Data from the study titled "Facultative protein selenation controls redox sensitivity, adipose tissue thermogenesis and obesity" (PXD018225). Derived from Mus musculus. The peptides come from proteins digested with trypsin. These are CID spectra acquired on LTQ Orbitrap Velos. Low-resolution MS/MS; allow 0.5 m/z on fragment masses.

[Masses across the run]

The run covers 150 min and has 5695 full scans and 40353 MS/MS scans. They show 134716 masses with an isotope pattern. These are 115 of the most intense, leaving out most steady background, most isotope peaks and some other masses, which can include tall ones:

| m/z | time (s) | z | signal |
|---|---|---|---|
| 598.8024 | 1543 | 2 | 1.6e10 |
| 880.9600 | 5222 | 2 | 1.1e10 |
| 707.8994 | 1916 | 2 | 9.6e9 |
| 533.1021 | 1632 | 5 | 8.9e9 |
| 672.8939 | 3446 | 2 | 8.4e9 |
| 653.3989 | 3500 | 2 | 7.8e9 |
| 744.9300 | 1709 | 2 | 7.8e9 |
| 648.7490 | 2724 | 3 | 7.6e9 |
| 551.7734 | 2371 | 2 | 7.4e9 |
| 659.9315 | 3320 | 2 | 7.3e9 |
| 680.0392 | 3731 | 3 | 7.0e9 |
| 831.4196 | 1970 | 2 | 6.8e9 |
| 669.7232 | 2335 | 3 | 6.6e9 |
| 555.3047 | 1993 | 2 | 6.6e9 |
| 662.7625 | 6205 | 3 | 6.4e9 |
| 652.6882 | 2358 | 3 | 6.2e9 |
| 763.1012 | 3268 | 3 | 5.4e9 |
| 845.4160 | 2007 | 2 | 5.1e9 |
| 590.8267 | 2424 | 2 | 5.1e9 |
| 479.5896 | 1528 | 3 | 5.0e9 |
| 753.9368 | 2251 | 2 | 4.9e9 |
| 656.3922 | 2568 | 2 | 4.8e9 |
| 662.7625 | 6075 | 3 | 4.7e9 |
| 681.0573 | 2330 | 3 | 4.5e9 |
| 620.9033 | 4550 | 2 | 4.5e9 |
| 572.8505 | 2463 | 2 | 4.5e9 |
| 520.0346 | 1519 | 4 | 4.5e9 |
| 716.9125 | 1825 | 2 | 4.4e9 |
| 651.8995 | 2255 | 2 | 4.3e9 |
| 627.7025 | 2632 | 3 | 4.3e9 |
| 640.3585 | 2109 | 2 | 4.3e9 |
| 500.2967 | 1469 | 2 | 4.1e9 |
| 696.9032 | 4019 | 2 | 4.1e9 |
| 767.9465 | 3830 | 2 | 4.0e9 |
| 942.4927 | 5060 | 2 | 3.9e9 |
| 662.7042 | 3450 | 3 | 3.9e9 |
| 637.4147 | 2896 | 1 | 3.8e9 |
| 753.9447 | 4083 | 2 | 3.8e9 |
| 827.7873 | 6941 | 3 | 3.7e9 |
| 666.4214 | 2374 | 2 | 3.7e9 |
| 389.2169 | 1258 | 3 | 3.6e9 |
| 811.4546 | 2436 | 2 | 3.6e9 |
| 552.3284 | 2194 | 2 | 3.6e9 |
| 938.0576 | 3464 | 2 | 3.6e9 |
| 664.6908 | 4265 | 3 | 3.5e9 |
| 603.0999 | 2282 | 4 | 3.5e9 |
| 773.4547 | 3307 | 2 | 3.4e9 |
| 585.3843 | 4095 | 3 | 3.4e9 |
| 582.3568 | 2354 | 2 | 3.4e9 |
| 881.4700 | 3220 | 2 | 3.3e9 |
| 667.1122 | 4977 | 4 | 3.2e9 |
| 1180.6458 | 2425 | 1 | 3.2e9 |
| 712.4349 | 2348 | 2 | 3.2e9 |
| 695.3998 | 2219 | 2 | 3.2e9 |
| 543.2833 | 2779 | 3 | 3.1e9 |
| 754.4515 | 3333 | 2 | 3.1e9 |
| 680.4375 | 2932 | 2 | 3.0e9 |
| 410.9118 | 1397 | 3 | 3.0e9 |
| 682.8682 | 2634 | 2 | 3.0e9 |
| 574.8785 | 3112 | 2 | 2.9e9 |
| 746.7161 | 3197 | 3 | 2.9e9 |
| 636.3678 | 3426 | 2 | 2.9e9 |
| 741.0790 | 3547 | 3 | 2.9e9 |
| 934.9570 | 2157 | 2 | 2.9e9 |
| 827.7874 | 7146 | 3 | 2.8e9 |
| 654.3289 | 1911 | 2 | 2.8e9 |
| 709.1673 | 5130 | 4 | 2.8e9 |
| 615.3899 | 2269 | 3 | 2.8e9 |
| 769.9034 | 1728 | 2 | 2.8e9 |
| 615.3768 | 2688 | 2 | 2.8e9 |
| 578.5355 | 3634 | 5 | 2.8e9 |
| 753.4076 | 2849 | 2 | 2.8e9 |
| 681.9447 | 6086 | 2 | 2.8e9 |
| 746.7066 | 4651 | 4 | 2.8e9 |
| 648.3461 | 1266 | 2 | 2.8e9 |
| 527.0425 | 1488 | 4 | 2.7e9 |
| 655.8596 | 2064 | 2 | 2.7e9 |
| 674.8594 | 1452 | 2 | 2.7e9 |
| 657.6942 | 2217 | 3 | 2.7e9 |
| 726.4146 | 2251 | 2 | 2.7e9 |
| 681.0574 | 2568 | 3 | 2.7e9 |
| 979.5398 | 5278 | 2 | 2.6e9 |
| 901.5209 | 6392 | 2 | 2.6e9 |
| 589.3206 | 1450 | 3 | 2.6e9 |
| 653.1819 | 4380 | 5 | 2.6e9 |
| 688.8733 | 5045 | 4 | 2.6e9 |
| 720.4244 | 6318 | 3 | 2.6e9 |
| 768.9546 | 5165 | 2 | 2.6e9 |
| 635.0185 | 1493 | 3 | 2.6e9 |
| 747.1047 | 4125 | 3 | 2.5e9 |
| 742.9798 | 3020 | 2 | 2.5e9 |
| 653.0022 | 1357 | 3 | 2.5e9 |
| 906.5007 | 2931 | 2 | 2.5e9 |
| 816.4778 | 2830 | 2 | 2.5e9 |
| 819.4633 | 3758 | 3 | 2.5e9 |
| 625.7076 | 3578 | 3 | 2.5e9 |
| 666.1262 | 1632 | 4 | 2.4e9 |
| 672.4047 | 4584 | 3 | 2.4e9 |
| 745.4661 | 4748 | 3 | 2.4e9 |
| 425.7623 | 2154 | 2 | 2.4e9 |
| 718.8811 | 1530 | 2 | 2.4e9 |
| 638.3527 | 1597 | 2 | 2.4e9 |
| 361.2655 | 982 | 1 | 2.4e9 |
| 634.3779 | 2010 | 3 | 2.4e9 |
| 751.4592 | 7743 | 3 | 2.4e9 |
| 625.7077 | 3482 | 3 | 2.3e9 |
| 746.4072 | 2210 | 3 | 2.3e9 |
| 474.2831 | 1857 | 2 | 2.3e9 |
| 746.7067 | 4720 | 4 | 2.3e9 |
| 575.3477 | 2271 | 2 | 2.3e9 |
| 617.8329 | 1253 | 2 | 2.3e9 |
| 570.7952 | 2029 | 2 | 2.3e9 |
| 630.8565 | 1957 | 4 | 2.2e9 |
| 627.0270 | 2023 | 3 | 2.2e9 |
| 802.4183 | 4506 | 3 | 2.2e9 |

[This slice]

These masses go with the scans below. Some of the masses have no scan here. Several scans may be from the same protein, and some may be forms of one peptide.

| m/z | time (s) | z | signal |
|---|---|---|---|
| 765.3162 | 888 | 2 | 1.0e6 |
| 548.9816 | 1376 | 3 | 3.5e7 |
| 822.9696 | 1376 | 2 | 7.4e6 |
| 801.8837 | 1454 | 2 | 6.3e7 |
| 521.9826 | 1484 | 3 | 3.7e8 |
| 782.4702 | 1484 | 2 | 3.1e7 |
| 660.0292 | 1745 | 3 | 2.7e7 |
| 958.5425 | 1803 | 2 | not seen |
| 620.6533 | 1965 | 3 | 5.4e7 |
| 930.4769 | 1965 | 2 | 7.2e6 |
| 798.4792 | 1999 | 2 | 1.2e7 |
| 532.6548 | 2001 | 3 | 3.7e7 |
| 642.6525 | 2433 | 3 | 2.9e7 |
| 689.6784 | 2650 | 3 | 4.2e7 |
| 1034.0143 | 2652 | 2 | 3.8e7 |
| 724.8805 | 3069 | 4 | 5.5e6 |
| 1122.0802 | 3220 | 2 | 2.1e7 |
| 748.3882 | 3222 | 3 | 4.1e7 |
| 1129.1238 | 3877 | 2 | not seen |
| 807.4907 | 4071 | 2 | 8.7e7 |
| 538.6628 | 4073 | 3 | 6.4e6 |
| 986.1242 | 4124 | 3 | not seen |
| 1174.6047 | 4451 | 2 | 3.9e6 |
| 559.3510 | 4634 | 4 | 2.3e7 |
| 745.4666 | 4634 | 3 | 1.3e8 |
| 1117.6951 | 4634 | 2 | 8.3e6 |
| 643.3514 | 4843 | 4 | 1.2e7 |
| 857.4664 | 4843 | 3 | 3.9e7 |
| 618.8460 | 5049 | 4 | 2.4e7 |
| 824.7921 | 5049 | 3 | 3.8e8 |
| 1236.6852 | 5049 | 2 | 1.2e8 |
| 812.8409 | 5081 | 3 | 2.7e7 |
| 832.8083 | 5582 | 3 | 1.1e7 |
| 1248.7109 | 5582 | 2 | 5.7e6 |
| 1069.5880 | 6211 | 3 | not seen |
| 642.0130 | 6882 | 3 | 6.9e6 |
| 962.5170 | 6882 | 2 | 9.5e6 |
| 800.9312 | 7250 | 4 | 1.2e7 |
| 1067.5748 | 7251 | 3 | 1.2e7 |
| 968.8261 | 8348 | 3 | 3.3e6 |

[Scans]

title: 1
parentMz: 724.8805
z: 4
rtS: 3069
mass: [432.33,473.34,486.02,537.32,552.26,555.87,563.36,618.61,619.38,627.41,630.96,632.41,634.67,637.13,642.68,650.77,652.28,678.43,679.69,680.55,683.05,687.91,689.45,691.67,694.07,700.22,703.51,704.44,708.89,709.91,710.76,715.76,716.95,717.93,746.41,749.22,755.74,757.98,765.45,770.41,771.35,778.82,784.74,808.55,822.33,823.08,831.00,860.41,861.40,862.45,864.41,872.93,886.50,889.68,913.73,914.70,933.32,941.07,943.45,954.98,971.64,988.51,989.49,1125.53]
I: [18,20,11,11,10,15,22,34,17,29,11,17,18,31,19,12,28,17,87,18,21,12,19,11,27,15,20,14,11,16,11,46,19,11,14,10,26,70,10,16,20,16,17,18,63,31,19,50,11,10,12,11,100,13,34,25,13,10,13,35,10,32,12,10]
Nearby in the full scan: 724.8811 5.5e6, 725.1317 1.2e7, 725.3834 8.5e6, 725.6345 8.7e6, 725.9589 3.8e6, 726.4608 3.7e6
Assigned peaks: {"y4": 432.33, "y6": 632.41, "y7": 860.41, "y8": 988.51, "y9": 1125.53, "y10^2+": 627.41, "b2": 473.34, "b6": 943.45, "b9^2+": 757.98, "b10^2+": 822.33, "b11^2+": 886.50, "b12^2+": 954.98, "b12^3+": 637.13, "b13^3+": 679.69, "y7 iso1": 861.40, "y8 iso1": 989.49}
Assignment: [TMT6plex]-QDLEVEVK[TMT6plex]DEQHQC[Nethylmaleimide]SLGSLR (confident, 99%)
From: Extended synaptotagmin-2 (Esyt2, Q3TZZ7)

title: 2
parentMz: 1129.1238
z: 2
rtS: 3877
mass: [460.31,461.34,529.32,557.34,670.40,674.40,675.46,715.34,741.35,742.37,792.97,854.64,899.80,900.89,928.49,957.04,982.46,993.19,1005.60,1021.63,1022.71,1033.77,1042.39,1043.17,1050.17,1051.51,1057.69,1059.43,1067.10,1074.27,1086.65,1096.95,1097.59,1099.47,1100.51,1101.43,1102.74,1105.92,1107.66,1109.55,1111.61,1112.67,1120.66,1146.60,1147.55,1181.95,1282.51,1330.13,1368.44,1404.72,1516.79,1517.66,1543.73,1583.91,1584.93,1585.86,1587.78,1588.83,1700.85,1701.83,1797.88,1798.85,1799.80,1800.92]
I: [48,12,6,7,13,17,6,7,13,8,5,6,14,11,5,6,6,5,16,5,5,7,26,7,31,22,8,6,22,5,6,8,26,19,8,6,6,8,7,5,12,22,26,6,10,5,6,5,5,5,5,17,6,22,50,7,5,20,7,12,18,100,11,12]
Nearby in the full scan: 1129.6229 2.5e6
Assigned peaks: {"y4": 460.31, "y6": 674.40, "y8": 1146.60, "y11": 1516.79, "y12": 1587.78, "y13": 1700.85, "b2": 557.34, "b3": 670.40, "b4": 741.35, "b5": 854.64, "b6": 982.46, "b7": 1111.61, "b9": 1583.91, "b11": 1797.88, "a2": 529.32, "y4 iso1": 461.34, "y6 iso1": 675.46}
Assignment: [TMT6plex]-C[Nethylmaleimide]VIALQEK[TMT6plex]DVDGLDR (confident, 99%)
From: Catenin alpha-1 (Ctnna1, P26231)

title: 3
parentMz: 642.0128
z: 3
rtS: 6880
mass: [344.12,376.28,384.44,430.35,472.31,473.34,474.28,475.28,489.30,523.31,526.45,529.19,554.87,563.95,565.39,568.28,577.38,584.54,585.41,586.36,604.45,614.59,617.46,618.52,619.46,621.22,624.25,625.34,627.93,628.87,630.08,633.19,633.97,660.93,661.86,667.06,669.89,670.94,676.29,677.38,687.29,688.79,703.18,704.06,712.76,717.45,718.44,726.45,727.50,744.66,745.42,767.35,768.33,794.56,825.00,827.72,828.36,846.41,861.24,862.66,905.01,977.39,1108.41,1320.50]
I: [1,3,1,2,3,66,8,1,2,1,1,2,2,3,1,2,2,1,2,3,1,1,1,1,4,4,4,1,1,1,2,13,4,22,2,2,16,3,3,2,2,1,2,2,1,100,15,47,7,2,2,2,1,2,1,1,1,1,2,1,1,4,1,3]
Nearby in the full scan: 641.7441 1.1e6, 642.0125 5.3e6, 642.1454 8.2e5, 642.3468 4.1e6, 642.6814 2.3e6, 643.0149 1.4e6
Assigned peaks: {"y1": 376.28, "y2": 473.34, "y3": 586.36, "b5": 977.39, "b7^2+": 619.46, "b8^2+": 669.89, "b9^2+": 726.45, "b8-H2O": 1320.50, "b9-H2O^2+": 717.45, "a2": 577.38}
Assignment: [TMT6plex]-FC[Nethylmaleimide]QLMMETLPK[TMT6plex] (confident, 99%)
From: Exocyst complex component 6 (Exoc6, Q8R313)

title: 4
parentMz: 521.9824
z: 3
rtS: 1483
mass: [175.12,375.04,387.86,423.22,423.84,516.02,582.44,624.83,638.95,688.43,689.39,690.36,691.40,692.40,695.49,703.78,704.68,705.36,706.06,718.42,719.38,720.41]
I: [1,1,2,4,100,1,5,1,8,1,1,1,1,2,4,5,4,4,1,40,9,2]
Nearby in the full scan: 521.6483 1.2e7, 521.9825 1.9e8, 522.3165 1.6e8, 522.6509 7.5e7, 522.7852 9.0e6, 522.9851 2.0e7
Assigned peaks: {"y6": 718.42, "b4^2+": 423.84, "b7^2+": 582.44, "b8^2+": 638.95, "b9^2+": 695.49, "y6 iso1": 719.38}
Assignment: [TMT6plex]-GK[TMT6plex]SDPYGIIR (fairly confident, 90%)
From: Extended synaptotagmin-2 (Esyt2, Q3TZZ7)

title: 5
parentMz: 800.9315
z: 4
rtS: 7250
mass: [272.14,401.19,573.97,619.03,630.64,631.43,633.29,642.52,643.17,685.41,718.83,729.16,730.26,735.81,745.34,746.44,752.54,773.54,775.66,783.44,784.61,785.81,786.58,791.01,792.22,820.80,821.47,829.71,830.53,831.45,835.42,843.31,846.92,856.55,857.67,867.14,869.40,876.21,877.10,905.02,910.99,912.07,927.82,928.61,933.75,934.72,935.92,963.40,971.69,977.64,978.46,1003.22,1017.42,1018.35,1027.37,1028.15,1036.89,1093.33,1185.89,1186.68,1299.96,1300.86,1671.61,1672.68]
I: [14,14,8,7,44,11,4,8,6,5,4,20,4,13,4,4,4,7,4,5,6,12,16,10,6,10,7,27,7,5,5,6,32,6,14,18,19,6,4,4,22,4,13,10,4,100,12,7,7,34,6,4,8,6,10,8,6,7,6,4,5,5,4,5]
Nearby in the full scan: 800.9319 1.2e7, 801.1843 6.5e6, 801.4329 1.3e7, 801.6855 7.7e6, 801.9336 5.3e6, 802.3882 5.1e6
Assigned peaks: {"y2": 272.14, "y3": 401.19, "y8": 1017.42, "y17^2+": 971.69, "b6^2+": 573.97, "b7^2+": 630.64, "b9^2+": 735.81, "b10^2+": 785.81, "b11^2+": 829.71, "b13^2+": 927.82, "b15^2+": 1027.37, "b18^2+": 1185.89, "b19^2+": 1299.96, "b11-H2O^2+": 820.80, "y15-H2O^2+ or y15-NH3^2+": 857.67, "b12-H2O^2+ or b12-NH3^2+": 869.40, "y8 iso1": 1018.35}
Assignment: [TMT6plex]-K[TMT6plex]PSVLYLPLTSPVAQMDAC[Nethylmaleimide]MAEPR (confident, 99%)
From: NHS-like protein 2 (Nhsl2, B1AXH1)

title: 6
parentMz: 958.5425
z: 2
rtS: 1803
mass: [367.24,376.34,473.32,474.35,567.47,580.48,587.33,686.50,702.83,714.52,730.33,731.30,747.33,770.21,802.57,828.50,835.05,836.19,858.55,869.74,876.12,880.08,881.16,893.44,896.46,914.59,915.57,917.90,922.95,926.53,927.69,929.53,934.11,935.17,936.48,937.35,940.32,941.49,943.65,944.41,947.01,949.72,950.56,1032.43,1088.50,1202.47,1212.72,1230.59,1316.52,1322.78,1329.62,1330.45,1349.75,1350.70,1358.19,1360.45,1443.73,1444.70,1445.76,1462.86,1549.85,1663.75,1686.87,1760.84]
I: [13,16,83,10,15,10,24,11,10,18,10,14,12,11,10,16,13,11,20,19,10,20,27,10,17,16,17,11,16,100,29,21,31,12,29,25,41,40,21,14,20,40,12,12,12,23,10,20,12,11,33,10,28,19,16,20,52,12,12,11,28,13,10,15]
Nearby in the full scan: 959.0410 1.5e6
Assigned peaks: {"y1": 376.34, "y2": 473.32, "y3": 587.33, "y4": 686.50, "y6": 858.55, "y8": 1088.50, "y10": 1349.75, "y11": 1462.86, "y12": 1549.85, "b1": 367.24, "b3": 567.47, "b4": 714.52, "b5": 828.50, "b6": 929.53, "b8^2+": 580.48, "b9": 1230.59, "b10": 1329.62, "b11": 1443.73, "precursor-H2O^2+": 949.72, "y2 iso1": 474.35, "b10 iso1": 1330.45, "y10 iso1": 1350.70, "b11 iso1": 1444.70}
Assignment: [TMT6plex]-HSLFNTETAVNPK[TMT6plex] (confident, 99%)
From: NHS-like protein 2 (Nhsl2, B1AXH1)

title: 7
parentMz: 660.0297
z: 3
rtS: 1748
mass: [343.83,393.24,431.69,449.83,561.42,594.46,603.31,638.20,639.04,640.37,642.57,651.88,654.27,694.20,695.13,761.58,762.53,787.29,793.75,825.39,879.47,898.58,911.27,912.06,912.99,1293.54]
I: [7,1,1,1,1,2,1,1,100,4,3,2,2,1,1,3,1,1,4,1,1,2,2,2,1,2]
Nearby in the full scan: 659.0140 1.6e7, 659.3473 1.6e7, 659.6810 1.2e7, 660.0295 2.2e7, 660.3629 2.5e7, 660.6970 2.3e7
Assigned peaks: {"y4^2+": 343.83, "y13^2+": 793.75}
Assignment: [TMT6plex]-YPGM[Oxidation]PAFAPDK[TMT6plex]PGR (fairly confident, 90%)
From: Serum paraoxonase/lactonase 3 (Pon3, Q62087)

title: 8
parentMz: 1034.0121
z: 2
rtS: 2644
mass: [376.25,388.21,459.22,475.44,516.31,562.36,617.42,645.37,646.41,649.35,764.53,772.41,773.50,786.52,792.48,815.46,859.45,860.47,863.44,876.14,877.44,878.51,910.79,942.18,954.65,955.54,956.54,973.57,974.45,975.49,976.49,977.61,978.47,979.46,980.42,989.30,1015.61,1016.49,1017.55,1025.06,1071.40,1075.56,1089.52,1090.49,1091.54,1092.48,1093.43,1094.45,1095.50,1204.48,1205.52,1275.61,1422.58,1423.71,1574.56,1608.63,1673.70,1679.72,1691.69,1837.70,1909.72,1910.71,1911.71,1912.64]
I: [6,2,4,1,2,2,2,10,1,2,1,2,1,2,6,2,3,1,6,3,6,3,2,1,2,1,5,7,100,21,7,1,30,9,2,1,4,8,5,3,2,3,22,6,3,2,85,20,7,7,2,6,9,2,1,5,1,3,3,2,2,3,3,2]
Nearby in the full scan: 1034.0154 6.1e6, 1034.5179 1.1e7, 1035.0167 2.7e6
Assigned peaks: {"y1": 376.25, "y3": 562.36, "y4": 649.35, "y5": 877.44, "y6": 974.45, "y7": 1089.52, "y8": 1204.48, "y9": 1275.61, "y10": 1422.58, "y12": 1608.63, "y13": 1679.72, "b2": 388.21, "b3": 459.22, "b4": 516.31, "b5": 645.37, "b6": 792.48, "b7": 863.44, "b8": 978.47, "b9": 1093.43, "b14": 1691.69, "y5-H2O": 859.45, "y6-H2O": 956.54, "b9-H2O": 1075.56, "b14-H2O": 1673.70, "a5": 617.42, "precursor-H2O^2+": 1025.06, "b5 iso1": 646.41, "y5 iso1": 878.51, "y6 iso1": 975.49, "b8 iso1": 979.46, "y7 iso1": 1090.49, "b9 iso1": 1094.45, "y8 iso1": 1205.52, "y10 iso1": 1423.71}
Assignment: [TMT6plex]-SAAGEFADDPC[Nethylmaleimide]SSVK[TMT6plex] (confident, 99%)
From: Catenin alpha-1 (Ctnna1, P26231)

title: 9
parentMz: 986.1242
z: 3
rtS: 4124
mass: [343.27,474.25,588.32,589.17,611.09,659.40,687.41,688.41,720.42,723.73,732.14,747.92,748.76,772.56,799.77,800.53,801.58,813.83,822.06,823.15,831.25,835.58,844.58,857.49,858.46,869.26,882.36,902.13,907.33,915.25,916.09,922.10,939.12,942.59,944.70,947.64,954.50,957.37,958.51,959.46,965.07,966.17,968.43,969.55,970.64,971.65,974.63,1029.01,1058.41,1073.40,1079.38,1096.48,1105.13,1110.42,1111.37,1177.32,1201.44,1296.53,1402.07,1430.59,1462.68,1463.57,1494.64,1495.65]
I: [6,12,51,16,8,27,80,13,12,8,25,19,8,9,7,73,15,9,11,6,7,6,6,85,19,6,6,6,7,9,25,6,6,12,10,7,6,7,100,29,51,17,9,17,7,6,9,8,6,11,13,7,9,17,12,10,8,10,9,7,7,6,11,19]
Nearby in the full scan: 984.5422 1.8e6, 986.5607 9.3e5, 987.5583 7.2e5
Assigned peaks: {"y4": 882.36, "y5": 1110.42, "y6": 1296.53, "y8": 1494.64, "y8^2+": 747.92, "y10^2+": 869.26, "y11^2+": 942.59, "b5": 844.58, "b7": 1073.40, "b8^2+": 611.09, "b10": 1462.68, "b10^2+": 732.14, "b12^2+": 831.25, "b16^2+": 1177.32, "b12-H2O^2+": 822.06, "b14-H2O^2+": 1029.01, "y5 iso1": 1111.37, "b10 iso1": 1463.57}
Assignment: [TMT6plex]-HSFQDTQFQNPTWC[Nethylmaleimide]DYC[Nethylmaleimide]K[TMT6plex] (fairly confident, 90%)
From: PDZ domain-containing protein 8 (Pdzd8, B9EJ80)

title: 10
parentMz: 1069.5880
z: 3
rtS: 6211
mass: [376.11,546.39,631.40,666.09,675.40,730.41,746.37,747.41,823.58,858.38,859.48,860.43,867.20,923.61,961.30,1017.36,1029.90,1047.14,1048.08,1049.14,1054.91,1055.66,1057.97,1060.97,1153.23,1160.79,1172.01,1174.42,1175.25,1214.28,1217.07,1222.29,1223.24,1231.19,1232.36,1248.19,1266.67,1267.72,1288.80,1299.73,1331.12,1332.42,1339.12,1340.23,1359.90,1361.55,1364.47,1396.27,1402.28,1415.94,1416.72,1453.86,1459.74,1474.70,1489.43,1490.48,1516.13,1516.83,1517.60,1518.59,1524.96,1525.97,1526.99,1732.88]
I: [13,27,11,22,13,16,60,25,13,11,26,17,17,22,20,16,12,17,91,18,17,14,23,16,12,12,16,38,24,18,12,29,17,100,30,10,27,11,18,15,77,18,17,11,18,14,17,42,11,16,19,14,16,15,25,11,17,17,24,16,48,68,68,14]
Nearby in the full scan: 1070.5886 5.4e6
Assigned peaks: {"y1": 376.11, "y3": 546.39, "y4": 675.40, "y6": 859.48, "y8^2+": 666.09, "y9": 1459.74, "y9^2+": 730.41, "y10^2+": 823.58, "y11": 1732.88, "y11^2+": 867.20, "y12^2+": 923.61, "y19^2+": 1288.80, "y20^2+": 1339.12, "y21^2+": 1396.27, "b3": 631.40, "b6": 961.30, "b10": 1361.55, "b11": 1474.70, "b18^2+": 1266.67, "b19^2+": 1331.12, "b20^2+": 1359.90, "b21^2+": 1416.72, "y5 or b4": 746.37, "y17^2+ or b16^2+": 1174.42, "b17-H2O^2+ or y18-H2O^2+": 1222.29, "y18^2+ or b17^2+": 1231.19}
Assignment: [TMT6plex]-WNTDNTLGTEISWENK[TMT6plex]LAEGLK[TMT6plex] (confident, 99%)
From: Non-selective voltage-gated ion channel VDAC3 (Vdac3, Q60931)

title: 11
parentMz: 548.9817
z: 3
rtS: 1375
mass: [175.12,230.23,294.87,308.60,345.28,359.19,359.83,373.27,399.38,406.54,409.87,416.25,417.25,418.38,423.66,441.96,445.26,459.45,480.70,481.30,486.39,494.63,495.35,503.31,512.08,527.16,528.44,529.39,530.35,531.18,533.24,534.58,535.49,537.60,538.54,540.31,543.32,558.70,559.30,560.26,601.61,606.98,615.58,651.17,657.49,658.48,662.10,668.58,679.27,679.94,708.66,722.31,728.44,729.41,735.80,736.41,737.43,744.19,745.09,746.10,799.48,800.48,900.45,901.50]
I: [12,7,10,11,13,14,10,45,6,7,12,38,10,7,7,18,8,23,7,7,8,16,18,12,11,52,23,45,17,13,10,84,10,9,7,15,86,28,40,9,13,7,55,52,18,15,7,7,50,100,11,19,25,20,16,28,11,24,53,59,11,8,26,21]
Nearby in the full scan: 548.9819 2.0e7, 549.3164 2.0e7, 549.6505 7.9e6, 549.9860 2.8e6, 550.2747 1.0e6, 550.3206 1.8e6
Assigned peaks: {"y1": 175.12, "y3": 345.28, "y4": 416.25, "y5": 529.39, "y6": 657.49, "y7": 728.44, "y8": 799.48, "y9": 900.45, "b3^2+": 308.60, "b4^2+": 373.27, "b5^2+": 423.66, "b7^2+": 494.63, "b8^2+": 558.70, "b9^2+": 615.58, "b10^2+": 651.17, "b11^2+": 679.27, "b12^2+": 736.41, "y4-NH3": 399.38, "b6^2+ or a2": 459.45, "precursor-H2O^3+": 543.32, "y4 iso1": 417.25, "y5 iso1": 530.35}
Assignment: [TMT6plex]-TREETAAQLAGLR (confident, 99%)
From: Polycystin-2 (Pkd2, O35245)

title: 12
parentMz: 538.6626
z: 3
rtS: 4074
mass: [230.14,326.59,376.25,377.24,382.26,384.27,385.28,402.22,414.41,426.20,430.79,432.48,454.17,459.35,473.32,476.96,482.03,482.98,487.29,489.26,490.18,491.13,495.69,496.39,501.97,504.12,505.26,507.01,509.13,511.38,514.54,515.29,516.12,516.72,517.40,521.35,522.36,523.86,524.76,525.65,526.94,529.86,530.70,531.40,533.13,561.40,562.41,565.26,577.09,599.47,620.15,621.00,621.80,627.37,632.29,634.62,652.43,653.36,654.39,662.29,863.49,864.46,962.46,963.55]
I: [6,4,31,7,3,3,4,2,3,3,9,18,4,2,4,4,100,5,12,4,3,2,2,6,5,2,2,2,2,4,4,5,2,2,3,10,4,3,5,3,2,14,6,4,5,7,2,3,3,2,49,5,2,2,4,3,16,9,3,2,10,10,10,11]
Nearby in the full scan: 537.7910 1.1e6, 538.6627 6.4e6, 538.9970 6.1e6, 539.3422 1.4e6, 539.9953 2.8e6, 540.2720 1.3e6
Assigned peaks: {"y1": 376.25, "y3": 652.43, "b2": 414.41, "b3": 561.40, "b7": 863.49, "b7^2+": 432.48, "b8": 962.46, "b8^2+": 482.03, "b10^2+": 620.15, "y2-H2O": 521.35, "y1 iso1": 377.24, "b3 iso1": 562.41, "y3 iso1": 653.36}
Assignment: [TMT6plex]-ALFSSGAVLYK[TMT6plex] (fairly confident, 90%)
From: Squalene monooxygenase (Sqle, P52019)

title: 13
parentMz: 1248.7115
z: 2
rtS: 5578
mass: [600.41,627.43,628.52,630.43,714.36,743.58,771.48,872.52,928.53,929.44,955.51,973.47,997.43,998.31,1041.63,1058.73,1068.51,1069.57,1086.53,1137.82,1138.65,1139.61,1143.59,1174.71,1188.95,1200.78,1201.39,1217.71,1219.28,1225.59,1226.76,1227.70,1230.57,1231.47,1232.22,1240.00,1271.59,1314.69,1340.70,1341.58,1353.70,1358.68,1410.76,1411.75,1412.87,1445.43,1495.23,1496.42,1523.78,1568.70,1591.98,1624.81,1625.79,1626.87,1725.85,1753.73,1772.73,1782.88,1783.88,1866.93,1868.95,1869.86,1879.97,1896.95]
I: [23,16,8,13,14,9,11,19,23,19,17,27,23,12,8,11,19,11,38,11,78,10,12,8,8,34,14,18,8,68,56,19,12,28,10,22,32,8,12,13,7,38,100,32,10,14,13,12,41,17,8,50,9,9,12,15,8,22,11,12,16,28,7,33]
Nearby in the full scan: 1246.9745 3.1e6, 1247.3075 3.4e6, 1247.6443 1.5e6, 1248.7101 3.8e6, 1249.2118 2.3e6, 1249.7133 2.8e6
Assigned peaks: {"y5": 630.43, "y8": 928.53, "y9": 1041.63, "y10": 1138.65, "y11": 1225.59, "y12": 1353.70, "y13": 1410.76, "y14": 1523.78, "y15": 1624.81, "y16": 1725.85, "y17": 1782.88, "y18": 1896.95, "b3": 600.41, "b4": 714.36, "b5": 771.48, "b6": 872.52, "b7": 973.47, "b8": 1086.53, "b9": 1143.59, "b10": 1271.59, "b11": 1358.68, "b13": 1568.70, "b15": 1753.73, "b16": 1866.93, "y18-NH3": 1879.97, "b7-H2O": 955.51, "b8-H2O": 1068.51, "b11-H2O": 1340.70, "b11-NH3": 1341.58, "y10 iso1": 1139.61, "y11 iso1": 1226.76, "y13 iso1": 1411.75, "y17 iso1": 1783.88}
Assignment: [TMT6plex]-QLENGTTLGQSPLGQIQLTIR (confident, 99%)
From: Extended synaptotagmin-2 (Esyt2, Q3TZZ7)

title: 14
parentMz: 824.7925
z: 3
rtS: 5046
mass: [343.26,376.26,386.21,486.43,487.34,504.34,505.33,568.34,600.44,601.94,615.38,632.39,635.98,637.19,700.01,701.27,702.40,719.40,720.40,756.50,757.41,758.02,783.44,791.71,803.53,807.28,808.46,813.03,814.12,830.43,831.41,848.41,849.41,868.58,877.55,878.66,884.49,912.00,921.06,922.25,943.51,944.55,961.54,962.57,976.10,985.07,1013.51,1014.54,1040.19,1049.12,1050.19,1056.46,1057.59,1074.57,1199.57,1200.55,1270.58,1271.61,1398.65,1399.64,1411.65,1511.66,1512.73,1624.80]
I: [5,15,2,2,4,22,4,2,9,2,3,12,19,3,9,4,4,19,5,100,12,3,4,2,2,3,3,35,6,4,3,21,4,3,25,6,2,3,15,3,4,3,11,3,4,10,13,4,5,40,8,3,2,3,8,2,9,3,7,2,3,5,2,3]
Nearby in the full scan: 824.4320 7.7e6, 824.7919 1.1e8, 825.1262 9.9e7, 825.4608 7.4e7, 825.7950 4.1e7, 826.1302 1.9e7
Assigned peaks: {"y1": 376.26, "y2": 504.34, "y3": 632.39, "y4": 719.40, "y5": 848.41, "y6": 961.54, "y7": 1074.57, "b1": 343.26, "b3": 568.34, "b5": 783.44, "b6": 884.49, "b7": 1013.51, "b8": 1199.57, "b8^2+": 600.44, "b9": 1270.58, "b9^2+": 635.98, "b10": 1398.65, "b10^2+": 700.01, "b11": 1511.66, "b11^2+": 756.50, "b12": 1624.80, "b12^2+": 813.03, "b13^2+": 877.55, "b14^2+": 921.06, "b15^2+": 985.07, "b16^2+": 1049.12, "y2-NH3": 487.34, "y3-NH3": 615.38, "y4-NH3": 702.40, "y5-H2O": 830.43, "y6-H2O": 943.51, "b13-H2O^2+": 868.58, "b14-H2O^2+": 912.00, "b15-H2O^2+": 976.10, "b16-H2O^2+": 1040.19, "y2 iso1": 505.33, "y4 iso1": 720.40, "y5 iso1": 849.41, "y6 iso1": 962.57, "b7 iso1": 1014.54, "b8 iso1": 1200.55, "b9 iso1": 1271.61, "b10 iso1": 1399.64, "b11 iso1": 1512.73}
Assignment: [TMT6plex]-LPQSQTEWAQLLESQQK[TMT6plex] (confident, 99%)
From: Protein Aster-B (Gramd1b, Q80TI0)

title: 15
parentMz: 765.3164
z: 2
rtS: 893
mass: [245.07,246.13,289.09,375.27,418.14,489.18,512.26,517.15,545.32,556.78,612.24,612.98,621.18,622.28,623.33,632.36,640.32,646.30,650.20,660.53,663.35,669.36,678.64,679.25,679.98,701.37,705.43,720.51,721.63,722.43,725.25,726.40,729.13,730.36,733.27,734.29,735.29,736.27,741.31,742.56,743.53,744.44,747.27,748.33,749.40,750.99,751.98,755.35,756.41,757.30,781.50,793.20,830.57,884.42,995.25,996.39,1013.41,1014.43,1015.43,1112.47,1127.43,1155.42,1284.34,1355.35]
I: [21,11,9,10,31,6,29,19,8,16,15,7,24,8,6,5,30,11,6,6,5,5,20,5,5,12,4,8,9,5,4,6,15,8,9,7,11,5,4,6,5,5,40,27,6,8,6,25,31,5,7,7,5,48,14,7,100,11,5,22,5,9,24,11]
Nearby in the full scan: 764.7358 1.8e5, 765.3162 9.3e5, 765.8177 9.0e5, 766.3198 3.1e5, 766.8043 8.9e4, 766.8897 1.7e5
Assigned peaks: {"y2": 246.13, "y3": 375.27, "y4": 512.26, "y5": 640.32, "y6": 755.35, "y7": 884.42, "y8": 1013.41, "y9": 1112.47, "y9^2+": 556.78, "y10^2+": 621.18, "b2": 289.09, "b3": 418.14, "b4": 517.15, "b5": 646.30, "b9": 1155.42, "b10": 1284.34, "b11": 1355.35, "y10-H2O^2+": 612.24, "a4": 489.18, "a6": 747.27, "a9": 1127.43, "y11^2+ or b11^2+": 678.64, "precursor-H2O^2+": 756.41, "y8 iso1": 1014.43}
Assignment: [Acetyl]-MDEVEEDQHEAR (confident, 99%)
From: Ninein (Nin, Q61043)

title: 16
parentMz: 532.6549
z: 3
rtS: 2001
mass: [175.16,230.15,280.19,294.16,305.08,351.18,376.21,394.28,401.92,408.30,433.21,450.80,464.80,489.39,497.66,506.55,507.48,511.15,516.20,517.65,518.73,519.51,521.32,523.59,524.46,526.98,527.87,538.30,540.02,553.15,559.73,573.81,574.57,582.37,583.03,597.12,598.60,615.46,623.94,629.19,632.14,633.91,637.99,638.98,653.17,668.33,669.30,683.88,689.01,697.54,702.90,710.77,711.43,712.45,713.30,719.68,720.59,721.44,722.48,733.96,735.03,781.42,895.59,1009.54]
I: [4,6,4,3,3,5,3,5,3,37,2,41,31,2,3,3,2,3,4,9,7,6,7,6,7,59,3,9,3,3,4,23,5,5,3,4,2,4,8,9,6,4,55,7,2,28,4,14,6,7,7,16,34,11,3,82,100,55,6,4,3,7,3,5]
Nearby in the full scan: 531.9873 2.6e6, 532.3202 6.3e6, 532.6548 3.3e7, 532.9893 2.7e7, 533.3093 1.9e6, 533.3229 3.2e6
Assigned peaks: {"y1": 175.16, "y4": 521.32, "y5": 668.33, "y6": 781.42, "y7": 895.59, "y8": 1009.54, "b3^2+": 408.30, "b4^2+": 464.80, "b5^2+": 538.30, "b6^2+": 573.81, "b7^2+": 637.99, "b8^2+": 711.43, "y3-NH3": 433.21, "b7-H2O^2+": 629.19, "precursor-H2O^3+": 526.98, "y5 iso1": 669.30}
Assignment: [TMT6plex]-K[TMT6plex]NNIFAQFR (confident, 99%)
From: Exocyst complex component 6 (Exoc6, Q8R313)

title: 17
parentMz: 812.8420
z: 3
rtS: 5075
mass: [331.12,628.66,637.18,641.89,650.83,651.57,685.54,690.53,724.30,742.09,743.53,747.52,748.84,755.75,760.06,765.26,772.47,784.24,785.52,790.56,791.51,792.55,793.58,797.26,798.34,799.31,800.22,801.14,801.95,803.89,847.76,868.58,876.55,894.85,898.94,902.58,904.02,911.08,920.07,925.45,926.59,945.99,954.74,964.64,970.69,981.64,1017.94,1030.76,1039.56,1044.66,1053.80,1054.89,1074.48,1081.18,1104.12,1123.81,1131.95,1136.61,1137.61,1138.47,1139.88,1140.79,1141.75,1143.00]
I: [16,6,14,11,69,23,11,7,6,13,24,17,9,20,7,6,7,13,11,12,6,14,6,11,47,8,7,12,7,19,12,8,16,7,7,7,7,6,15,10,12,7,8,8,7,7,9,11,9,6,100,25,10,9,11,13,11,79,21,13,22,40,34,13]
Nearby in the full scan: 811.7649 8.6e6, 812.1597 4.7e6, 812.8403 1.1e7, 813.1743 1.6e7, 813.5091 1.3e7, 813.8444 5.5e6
Assigned peaks: {"y6": 685.54, "y7": 798.34, "y9": 926.59, "y10": 1039.56, "y11": 1136.61, "y13^2+": 803.89, "y14^2+": 847.76, "y15^2+": 904.02, "y16^2+": 954.74, "y18^2+": 1053.80, "b1": 331.12, "b5": 743.53, "b8^2+": 650.83, "b13^2+": 876.55, "b14^2+": 920.07, "b16^2+": 1017.94, "b17^2+": 1074.48, "b18^2+": 1131.95, "y18-H2O^2+": 1044.66, "b7-H2O": 925.45, "b9-H2O^2+": 690.53, "b14-H2O^2+": 911.08, "y7 iso1": 799.31, "y11 iso1": 1137.61}
Assignment: [TMT6plex]-TPTTLSIK[TMT6plex]PLGAISPVLNR (confident, 99%)
From: PDZ domain-containing protein 8 (Pdzd8, B9EJ80)

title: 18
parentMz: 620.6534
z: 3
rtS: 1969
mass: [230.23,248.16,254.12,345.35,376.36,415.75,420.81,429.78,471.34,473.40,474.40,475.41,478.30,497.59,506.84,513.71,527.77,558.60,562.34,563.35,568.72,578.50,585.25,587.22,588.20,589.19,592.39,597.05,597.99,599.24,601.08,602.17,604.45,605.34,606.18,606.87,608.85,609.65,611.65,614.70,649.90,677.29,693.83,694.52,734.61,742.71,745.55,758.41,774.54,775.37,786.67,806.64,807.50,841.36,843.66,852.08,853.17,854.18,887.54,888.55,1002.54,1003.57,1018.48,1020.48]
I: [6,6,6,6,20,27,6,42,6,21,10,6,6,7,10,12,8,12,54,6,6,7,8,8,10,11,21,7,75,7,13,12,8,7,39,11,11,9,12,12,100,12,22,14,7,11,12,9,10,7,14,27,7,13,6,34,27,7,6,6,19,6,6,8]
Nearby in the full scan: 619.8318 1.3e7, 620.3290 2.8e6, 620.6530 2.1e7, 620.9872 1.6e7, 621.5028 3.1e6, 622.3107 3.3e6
Assigned peaks: {"y1": 376.36, "y2": 562.34, "y3": 677.29, "y4": 806.64, "y6": 1002.54, "y9^2+": 758.41, "b1": 345.35, "b4^2+": 429.78, "b5^2+": 478.30, "b6^2+": 527.77, "b7^2+": 592.39, "b8^2+": 649.90, "b9^2+": 742.71, "y5-H2O": 887.54, "b4-NH3": 841.36, "a2": 473.40, "precursor-H2O^3+": 614.70, "y2 iso1": 563.35, "y4 iso1": 807.50, "y6 iso1": 1003.57}
Assignment: [TMT6plex]-DRC[Nethylmaleimide]EPVEDWK[TMT6plex] (confident, 99%)
From: F-box only protein 6 (Fbxo6, Q9QZN4)

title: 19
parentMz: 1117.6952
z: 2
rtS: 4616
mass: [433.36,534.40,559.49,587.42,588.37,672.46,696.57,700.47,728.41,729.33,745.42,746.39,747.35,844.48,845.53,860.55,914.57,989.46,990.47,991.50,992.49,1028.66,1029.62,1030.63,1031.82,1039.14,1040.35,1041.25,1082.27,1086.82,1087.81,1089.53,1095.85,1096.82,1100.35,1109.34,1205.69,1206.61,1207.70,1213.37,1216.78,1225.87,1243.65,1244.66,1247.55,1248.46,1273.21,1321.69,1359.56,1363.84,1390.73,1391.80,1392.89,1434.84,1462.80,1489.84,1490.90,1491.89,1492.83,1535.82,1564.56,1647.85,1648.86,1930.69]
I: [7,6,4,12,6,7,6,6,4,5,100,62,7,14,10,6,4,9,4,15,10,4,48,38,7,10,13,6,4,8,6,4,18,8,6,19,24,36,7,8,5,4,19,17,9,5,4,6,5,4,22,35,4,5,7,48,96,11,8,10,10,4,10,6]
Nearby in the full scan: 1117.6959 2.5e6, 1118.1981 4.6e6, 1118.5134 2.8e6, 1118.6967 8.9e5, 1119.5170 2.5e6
Assigned peaks: {"y2": 433.36, "y3": 534.40, "y5": 745.42, "y6": 844.48, "y7": 991.50, "y9": 1205.69, "y13": 1647.85, "b1": 587.42, "b2": 700.47, "b4": 914.57, "b5": 1029.62, "b7": 1243.65, "b8": 1390.73, "b9": 1489.84, "y5-NH3": 728.41, "b7-H2O": 1225.87, "a1": 559.49, "a2": 672.46, "y5 iso1": 746.39, "y6 iso1": 845.53, "y7 iso1": 992.49, "b5 iso1": 1030.63, "b7 iso1": 1244.66}
Assignment: [TMT6plex]-K[TMT6plex]LTLDTIFVPNTGK[TMT6plex] (confident, 99%)
From: Non-selective voltage-gated ion channel VDAC3 (Vdac3, Q60931)

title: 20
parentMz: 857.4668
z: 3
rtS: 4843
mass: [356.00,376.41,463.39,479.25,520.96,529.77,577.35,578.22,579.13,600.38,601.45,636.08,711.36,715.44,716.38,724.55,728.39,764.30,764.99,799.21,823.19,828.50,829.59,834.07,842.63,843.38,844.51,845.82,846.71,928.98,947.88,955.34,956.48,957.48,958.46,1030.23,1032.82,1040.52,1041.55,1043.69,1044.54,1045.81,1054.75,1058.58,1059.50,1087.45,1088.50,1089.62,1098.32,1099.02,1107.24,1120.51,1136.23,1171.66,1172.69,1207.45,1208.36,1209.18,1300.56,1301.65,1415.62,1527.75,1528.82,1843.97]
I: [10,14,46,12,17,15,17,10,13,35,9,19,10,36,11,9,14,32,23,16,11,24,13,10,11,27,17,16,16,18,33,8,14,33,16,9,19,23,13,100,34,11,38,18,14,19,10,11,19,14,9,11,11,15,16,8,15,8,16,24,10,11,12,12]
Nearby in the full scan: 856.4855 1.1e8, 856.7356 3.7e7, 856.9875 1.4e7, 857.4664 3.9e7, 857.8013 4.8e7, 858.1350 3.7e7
Assigned peaks: {"y1": 376.41, "y2": 463.39, "y4": 728.39, "y5": 843.38, "y6": 956.48, "y7": 1043.69, "y8^2+": 579.13, "y9^2+": 636.08, "y14^2+": 928.98, "y17^2+": 1107.24, "b5": 715.44, "b6": 828.50, "b7": 957.48, "b8": 1058.58, "b9": 1171.66, "b10": 1300.56, "b12": 1527.75, "b12^2+": 764.30, "b17^2+": 1054.75, "b8-H2O": 1040.52, "b9-H2O^2+": 577.35, "b17-H2O^2+": 1045.81, "b7^2+ or y6^2+": 479.25, "y3 or b4": 600.38, "b18^2+ or y17-H2O^2+": 1098.32, "b5 iso1": 716.38, "b6 iso1": 829.59, "y5 iso1": 844.51, "b7 iso1": 958.46, "b8-H2O iso1": 1041.55, "y7 iso1": 1044.54, "b8 iso1": 1059.50, "b12 iso1": 1528.82}
Assignment: [TMT6plex]-AGIEDIETLENLSLDQHSK[TMT6plex] (confident, 99%)
From: PDZ domain-containing protein 8 (Pdzd8, B9EJ80)

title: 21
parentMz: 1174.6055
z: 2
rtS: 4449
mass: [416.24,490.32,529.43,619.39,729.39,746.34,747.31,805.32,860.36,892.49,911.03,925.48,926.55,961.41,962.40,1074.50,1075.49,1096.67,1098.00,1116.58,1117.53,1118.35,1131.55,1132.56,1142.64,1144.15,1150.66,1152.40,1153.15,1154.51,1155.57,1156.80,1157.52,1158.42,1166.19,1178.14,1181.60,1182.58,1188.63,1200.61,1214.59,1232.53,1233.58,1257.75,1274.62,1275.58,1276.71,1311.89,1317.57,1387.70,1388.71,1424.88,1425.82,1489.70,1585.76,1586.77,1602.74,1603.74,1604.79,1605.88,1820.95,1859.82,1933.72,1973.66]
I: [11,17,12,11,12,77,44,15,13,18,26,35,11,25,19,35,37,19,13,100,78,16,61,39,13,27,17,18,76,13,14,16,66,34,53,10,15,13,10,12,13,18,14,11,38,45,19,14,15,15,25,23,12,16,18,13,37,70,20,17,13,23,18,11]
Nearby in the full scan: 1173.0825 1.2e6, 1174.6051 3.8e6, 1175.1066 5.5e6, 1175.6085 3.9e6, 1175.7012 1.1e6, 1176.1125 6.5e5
Assigned peaks: {"y2": 490.32, "y3": 619.39, "y4": 805.32, "y5": 892.49, "y7": 1116.58, "y9": 1274.62, "y10": 1387.70, "y12": 1602.74, "b1": 416.24, "b4": 746.34, "b5": 860.36, "b6": 961.41, "b7": 1074.50, "b8": 1131.55, "b9": 1232.53, "y8-NH3": 1200.61, "y12-NH3": 1585.76, "b4-NH3": 729.39, "b9-H2O": 1214.59, "b4 iso1": 747.31, "b6 iso1": 962.40, "y7 iso1": 1117.53, "b8 iso1": 1132.56, "b9 iso1": 1233.58, "y12-NH3 iso1": 1586.77}
Assignment: [TMT6plex]-WNTDNTLGTE[Dehydrated]ISWENK[TMT6plex] (leaning, 75%) or [TMT6plex]-WNTDNTLGT[Dehydrated]EISWENK[TMT6plex] (doubtful, 10%)
The doubt is over which residue is modified.
From: Non-selective voltage-gated ion channel VDAC3 (Vdac3, Q60931)

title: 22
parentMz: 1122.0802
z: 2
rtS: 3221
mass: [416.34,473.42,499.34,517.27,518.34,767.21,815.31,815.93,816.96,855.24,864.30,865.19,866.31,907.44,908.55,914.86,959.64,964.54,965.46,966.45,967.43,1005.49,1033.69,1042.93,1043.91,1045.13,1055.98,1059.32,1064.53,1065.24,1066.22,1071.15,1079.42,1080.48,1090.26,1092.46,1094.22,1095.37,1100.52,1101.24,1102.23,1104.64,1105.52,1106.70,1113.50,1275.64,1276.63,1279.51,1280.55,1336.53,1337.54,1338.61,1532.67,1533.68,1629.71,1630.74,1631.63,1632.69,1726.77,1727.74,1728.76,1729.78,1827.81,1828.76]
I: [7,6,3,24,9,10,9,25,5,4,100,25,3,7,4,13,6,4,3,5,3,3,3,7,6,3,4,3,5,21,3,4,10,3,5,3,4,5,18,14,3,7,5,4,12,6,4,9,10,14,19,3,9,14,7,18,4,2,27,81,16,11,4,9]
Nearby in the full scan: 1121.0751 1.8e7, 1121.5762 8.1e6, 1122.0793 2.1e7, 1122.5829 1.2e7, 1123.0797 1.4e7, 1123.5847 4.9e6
Assigned peaks: {"y6": 966.45, "y7": 1095.37, "y9": 1279.51, "y10": 1336.53, "y12": 1532.67, "y12^2+": 767.21, "y13": 1629.71, "y13^2+": 815.31, "y14": 1726.77, "y14^2+": 864.30, "y15": 1827.81, "y15^2+": 914.86, "b2": 517.27, "b6": 907.44, "b7": 964.54, "b2-H2O": 499.34, "b2 iso1": 518.34, "b6 iso1": 908.55, "y6 iso1": 967.43}
Assignment: [TMT6plex]-WTPPPVGPSETC[Nethylmaleimide]SSSK[TMT6plex] (confident, 99%)
From: SEC14-like protein 1 (Sec14l1, A8Y5H7)

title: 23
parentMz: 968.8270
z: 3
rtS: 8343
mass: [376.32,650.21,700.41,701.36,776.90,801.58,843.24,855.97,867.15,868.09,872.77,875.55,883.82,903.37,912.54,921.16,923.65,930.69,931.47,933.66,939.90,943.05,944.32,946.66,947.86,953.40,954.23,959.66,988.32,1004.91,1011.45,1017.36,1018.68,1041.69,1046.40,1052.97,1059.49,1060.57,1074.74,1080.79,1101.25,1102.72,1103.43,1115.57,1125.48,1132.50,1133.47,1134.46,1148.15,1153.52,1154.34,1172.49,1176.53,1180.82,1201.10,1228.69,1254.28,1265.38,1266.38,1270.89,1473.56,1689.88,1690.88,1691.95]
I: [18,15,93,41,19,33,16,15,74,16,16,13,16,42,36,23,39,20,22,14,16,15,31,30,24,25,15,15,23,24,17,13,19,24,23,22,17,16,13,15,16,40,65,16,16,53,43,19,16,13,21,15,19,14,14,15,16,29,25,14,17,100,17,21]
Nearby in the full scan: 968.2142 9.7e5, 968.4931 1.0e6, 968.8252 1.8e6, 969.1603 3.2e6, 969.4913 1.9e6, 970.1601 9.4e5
Assigned peaks: {"y1": 376.32, "y4": 700.41, "y6": 930.69, "y7": 1059.49, "y8": 1172.49, "y16^2+": 1101.25, "b8": 1132.50, "b10": 1473.56, "b12^2+": 867.15, "b13^2+": 923.65, "b14^2+": 988.32, "b15^2+": 1052.97, "b16^2+": 1103.43, "b19^2+": 1265.38, "y6-H2O": 912.54, "b6-H2O": 944.32, "y5 or b11^2+": 801.58, "y4 iso1": 701.36, "b8 iso1": 1133.47}
Assignment: [TMT6plex]-DLMDEEAVC[Nethylmaleimide]LQMLEETPQVK[TMT6plex] (fairly confident, 90%)
From: Sodium/myo-inositol cotransporter (Slc5a3, Q9JKZ2)

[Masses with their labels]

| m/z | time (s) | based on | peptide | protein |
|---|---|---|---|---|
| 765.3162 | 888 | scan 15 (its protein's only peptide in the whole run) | [Acetyl]-MDEVEEDQHEAR | Nin (rests on one peptide) |
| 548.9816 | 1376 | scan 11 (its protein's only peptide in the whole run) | [TMT6plex]-TREETAAQLAGLR | Pkd2 (rests on one peptide) |
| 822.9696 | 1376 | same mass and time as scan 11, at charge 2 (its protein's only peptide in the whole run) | [TMT6plex]-TREETAAQLAGLR | Pkd2 (rests on one peptide) |
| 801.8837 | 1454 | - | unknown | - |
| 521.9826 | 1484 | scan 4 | [TMT6plex]-GK[TMT6plex]SDPYGIIR | Esyt2 |
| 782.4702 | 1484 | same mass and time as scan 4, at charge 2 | [TMT6plex]-GK[TMT6plex]SDPYGIIR | Esyt2 |
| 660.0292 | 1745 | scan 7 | [TMT6plex]-YPGM[Oxidation]PAFAPDK[TMT6plex]PGR | Pon3 |
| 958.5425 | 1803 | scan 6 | [TMT6plex]-HSLFNTETAVNPK[TMT6plex] | Nhsl2 |
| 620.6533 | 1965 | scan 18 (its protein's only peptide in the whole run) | [TMT6plex]-DRC[Nethylmaleimide]EPVEDWK[TMT6plex] | Fbxo6 (rests on one peptide) |
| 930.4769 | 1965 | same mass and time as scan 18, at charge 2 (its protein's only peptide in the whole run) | [TMT6plex]-DRC[Nethylmaleimide]EPVEDWK[TMT6plex] | Fbxo6 (rests on one peptide) |
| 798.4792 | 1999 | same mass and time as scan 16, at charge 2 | [TMT6plex]-K[TMT6plex]NNIFAQFR | Exoc6 |
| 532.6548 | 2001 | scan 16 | [TMT6plex]-K[TMT6plex]NNIFAQFR | Exoc6 |
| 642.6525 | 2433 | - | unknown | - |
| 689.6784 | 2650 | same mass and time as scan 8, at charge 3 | [TMT6plex]-SAAGEFADDPC[Nethylmaleimide]SSVK[TMT6plex] | Ctnna1 |
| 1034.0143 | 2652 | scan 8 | [TMT6plex]-SAAGEFADDPC[Nethylmaleimide]SSVK[TMT6plex] | Ctnna1 |
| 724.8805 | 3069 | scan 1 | [TMT6plex]-QDLEVEVK[TMT6plex]DEQHQC[Nethylmaleimide]SLGSLR | Esyt2 |
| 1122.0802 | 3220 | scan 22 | [TMT6plex]-WTPPPVGPSETC[Nethylmaleimide]SSSK[TMT6plex] | Sec14l1 |
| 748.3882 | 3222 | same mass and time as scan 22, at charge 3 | [TMT6plex]-WTPPPVGPSETC[Nethylmaleimide]SSSK[TMT6plex] | Sec14l1 |
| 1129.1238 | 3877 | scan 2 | [TMT6plex]-C[Nethylmaleimide]VIALQEK[TMT6plex]DVDGLDR | Ctnna1 |
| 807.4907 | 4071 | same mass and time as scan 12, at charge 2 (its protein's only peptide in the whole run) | [TMT6plex]-ALFSSGAVLYK[TMT6plex] | Sqle (rests on one peptide) |
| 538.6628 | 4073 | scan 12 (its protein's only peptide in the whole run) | [TMT6plex]-ALFSSGAVLYK[TMT6plex] | Sqle (rests on one peptide) |
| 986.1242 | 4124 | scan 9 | [TMT6plex]-HSFQDTQFQNPTWC[Nethylmaleimide]DYC[Nethylmaleimide]K[TMT6plex] | Pdzd8 |
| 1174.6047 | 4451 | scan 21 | [TMT6plex]-WNTDNTLGTE[Dehydrated]ISWENK[TMT6plex] (site uncertain) | Vdac3 |
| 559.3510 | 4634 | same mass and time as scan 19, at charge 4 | [TMT6plex]-K[TMT6plex]LTLDTIFVPNTGK[TMT6plex] | Vdac3 |
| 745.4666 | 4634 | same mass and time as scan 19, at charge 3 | [TMT6plex]-K[TMT6plex]LTLDTIFVPNTGK[TMT6plex] | Vdac3 |
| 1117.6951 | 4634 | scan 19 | [TMT6plex]-K[TMT6plex]LTLDTIFVPNTGK[TMT6plex] | Vdac3 |
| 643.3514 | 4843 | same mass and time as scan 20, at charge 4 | [TMT6plex]-AGIEDIETLENLSLDQHSK[TMT6plex] | Pdzd8 |
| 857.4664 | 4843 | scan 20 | [TMT6plex]-AGIEDIETLENLSLDQHSK[TMT6plex] | Pdzd8 |
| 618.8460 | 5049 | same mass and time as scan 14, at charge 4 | [TMT6plex]-LPQSQTEWAQLLESQQK[TMT6plex] | Gramd1b |
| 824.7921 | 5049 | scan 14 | [TMT6plex]-LPQSQTEWAQLLESQQK[TMT6plex] | Gramd1b |
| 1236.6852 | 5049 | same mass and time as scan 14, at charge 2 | [TMT6plex]-LPQSQTEWAQLLESQQK[TMT6plex] | Gramd1b |
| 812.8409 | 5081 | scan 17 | [TMT6plex]-TPTTLSIK[TMT6plex]PLGAISPVLNR | Pdzd8 |
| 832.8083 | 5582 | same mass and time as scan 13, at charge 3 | [TMT6plex]-QLENGTTLGQSPLGQIQLTIR | Esyt2 |
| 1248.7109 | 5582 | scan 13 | [TMT6plex]-QLENGTTLGQSPLGQIQLTIR | Esyt2 |
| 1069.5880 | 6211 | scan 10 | [TMT6plex]-WNTDNTLGTEISWENK[TMT6plex]LAEGLK[TMT6plex] | Vdac3 |
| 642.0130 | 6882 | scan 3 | [TMT6plex]-FC[Nethylmaleimide]QLMMETLPK[TMT6plex] | Exoc6 |
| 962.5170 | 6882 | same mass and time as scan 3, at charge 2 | [TMT6plex]-FC[Nethylmaleimide]QLMMETLPK[TMT6plex] | Exoc6 |
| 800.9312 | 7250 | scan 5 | [TMT6plex]-K[TMT6plex]PSVLYLPLTSPVAQMDAC[Nethylmaleimide]MAEPR | Nhsl2 |
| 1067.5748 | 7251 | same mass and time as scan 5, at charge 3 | [TMT6plex]-K[TMT6plex]PSVLYLPLTSPVAQMDAC[Nethylmaleimide]MAEPR | Nhsl2 |
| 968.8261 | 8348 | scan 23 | [TMT6plex]-DLMDEEAVC[Nethylmaleimide]LQMLEETPQVK[TMT6plex] | Slc5a3 |

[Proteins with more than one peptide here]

- Scans 1, 4 and 13: 3 peptides of Extended synaptotagmin-2 (Esyt2, Q3TZZ7). These scans cover residues 334-343, 522-541 and 699-719 of its 845 residues.
- Scans 2 and 8: 2 peptides of Catenin alpha-1 (Ctnna1, P26231). These scans cover residues 106-120 and 526-540 of its 906 residues.
- Scans 3 and 16: 2 peptides of Exocyst complex component 6 (Exoc6, Q8R313). These scans cover residues 175-185 and 766-774 of its 802 residues.
- Scans 5 and 6: 2 peptides of NHS-like protein 2 (Nhsl2, B1AXH1). These scans cover residues 264-276 and 1001-1024 of its 1219 residues.
- Scans 9, 17 and 20: 3 peptides of PDZ domain-containing protein 8 (Pdzd8, B9EJ80). These scans cover residues 519-537, 834-851 and 1089-1107 of its 1147 residues.
- Scans 10, 19 and 21: 3 peptides of Non-selective voltage-gated ion channel VDAC3 (Vdac3, Q60931). These scans cover residues 75-109 of its 283 residues.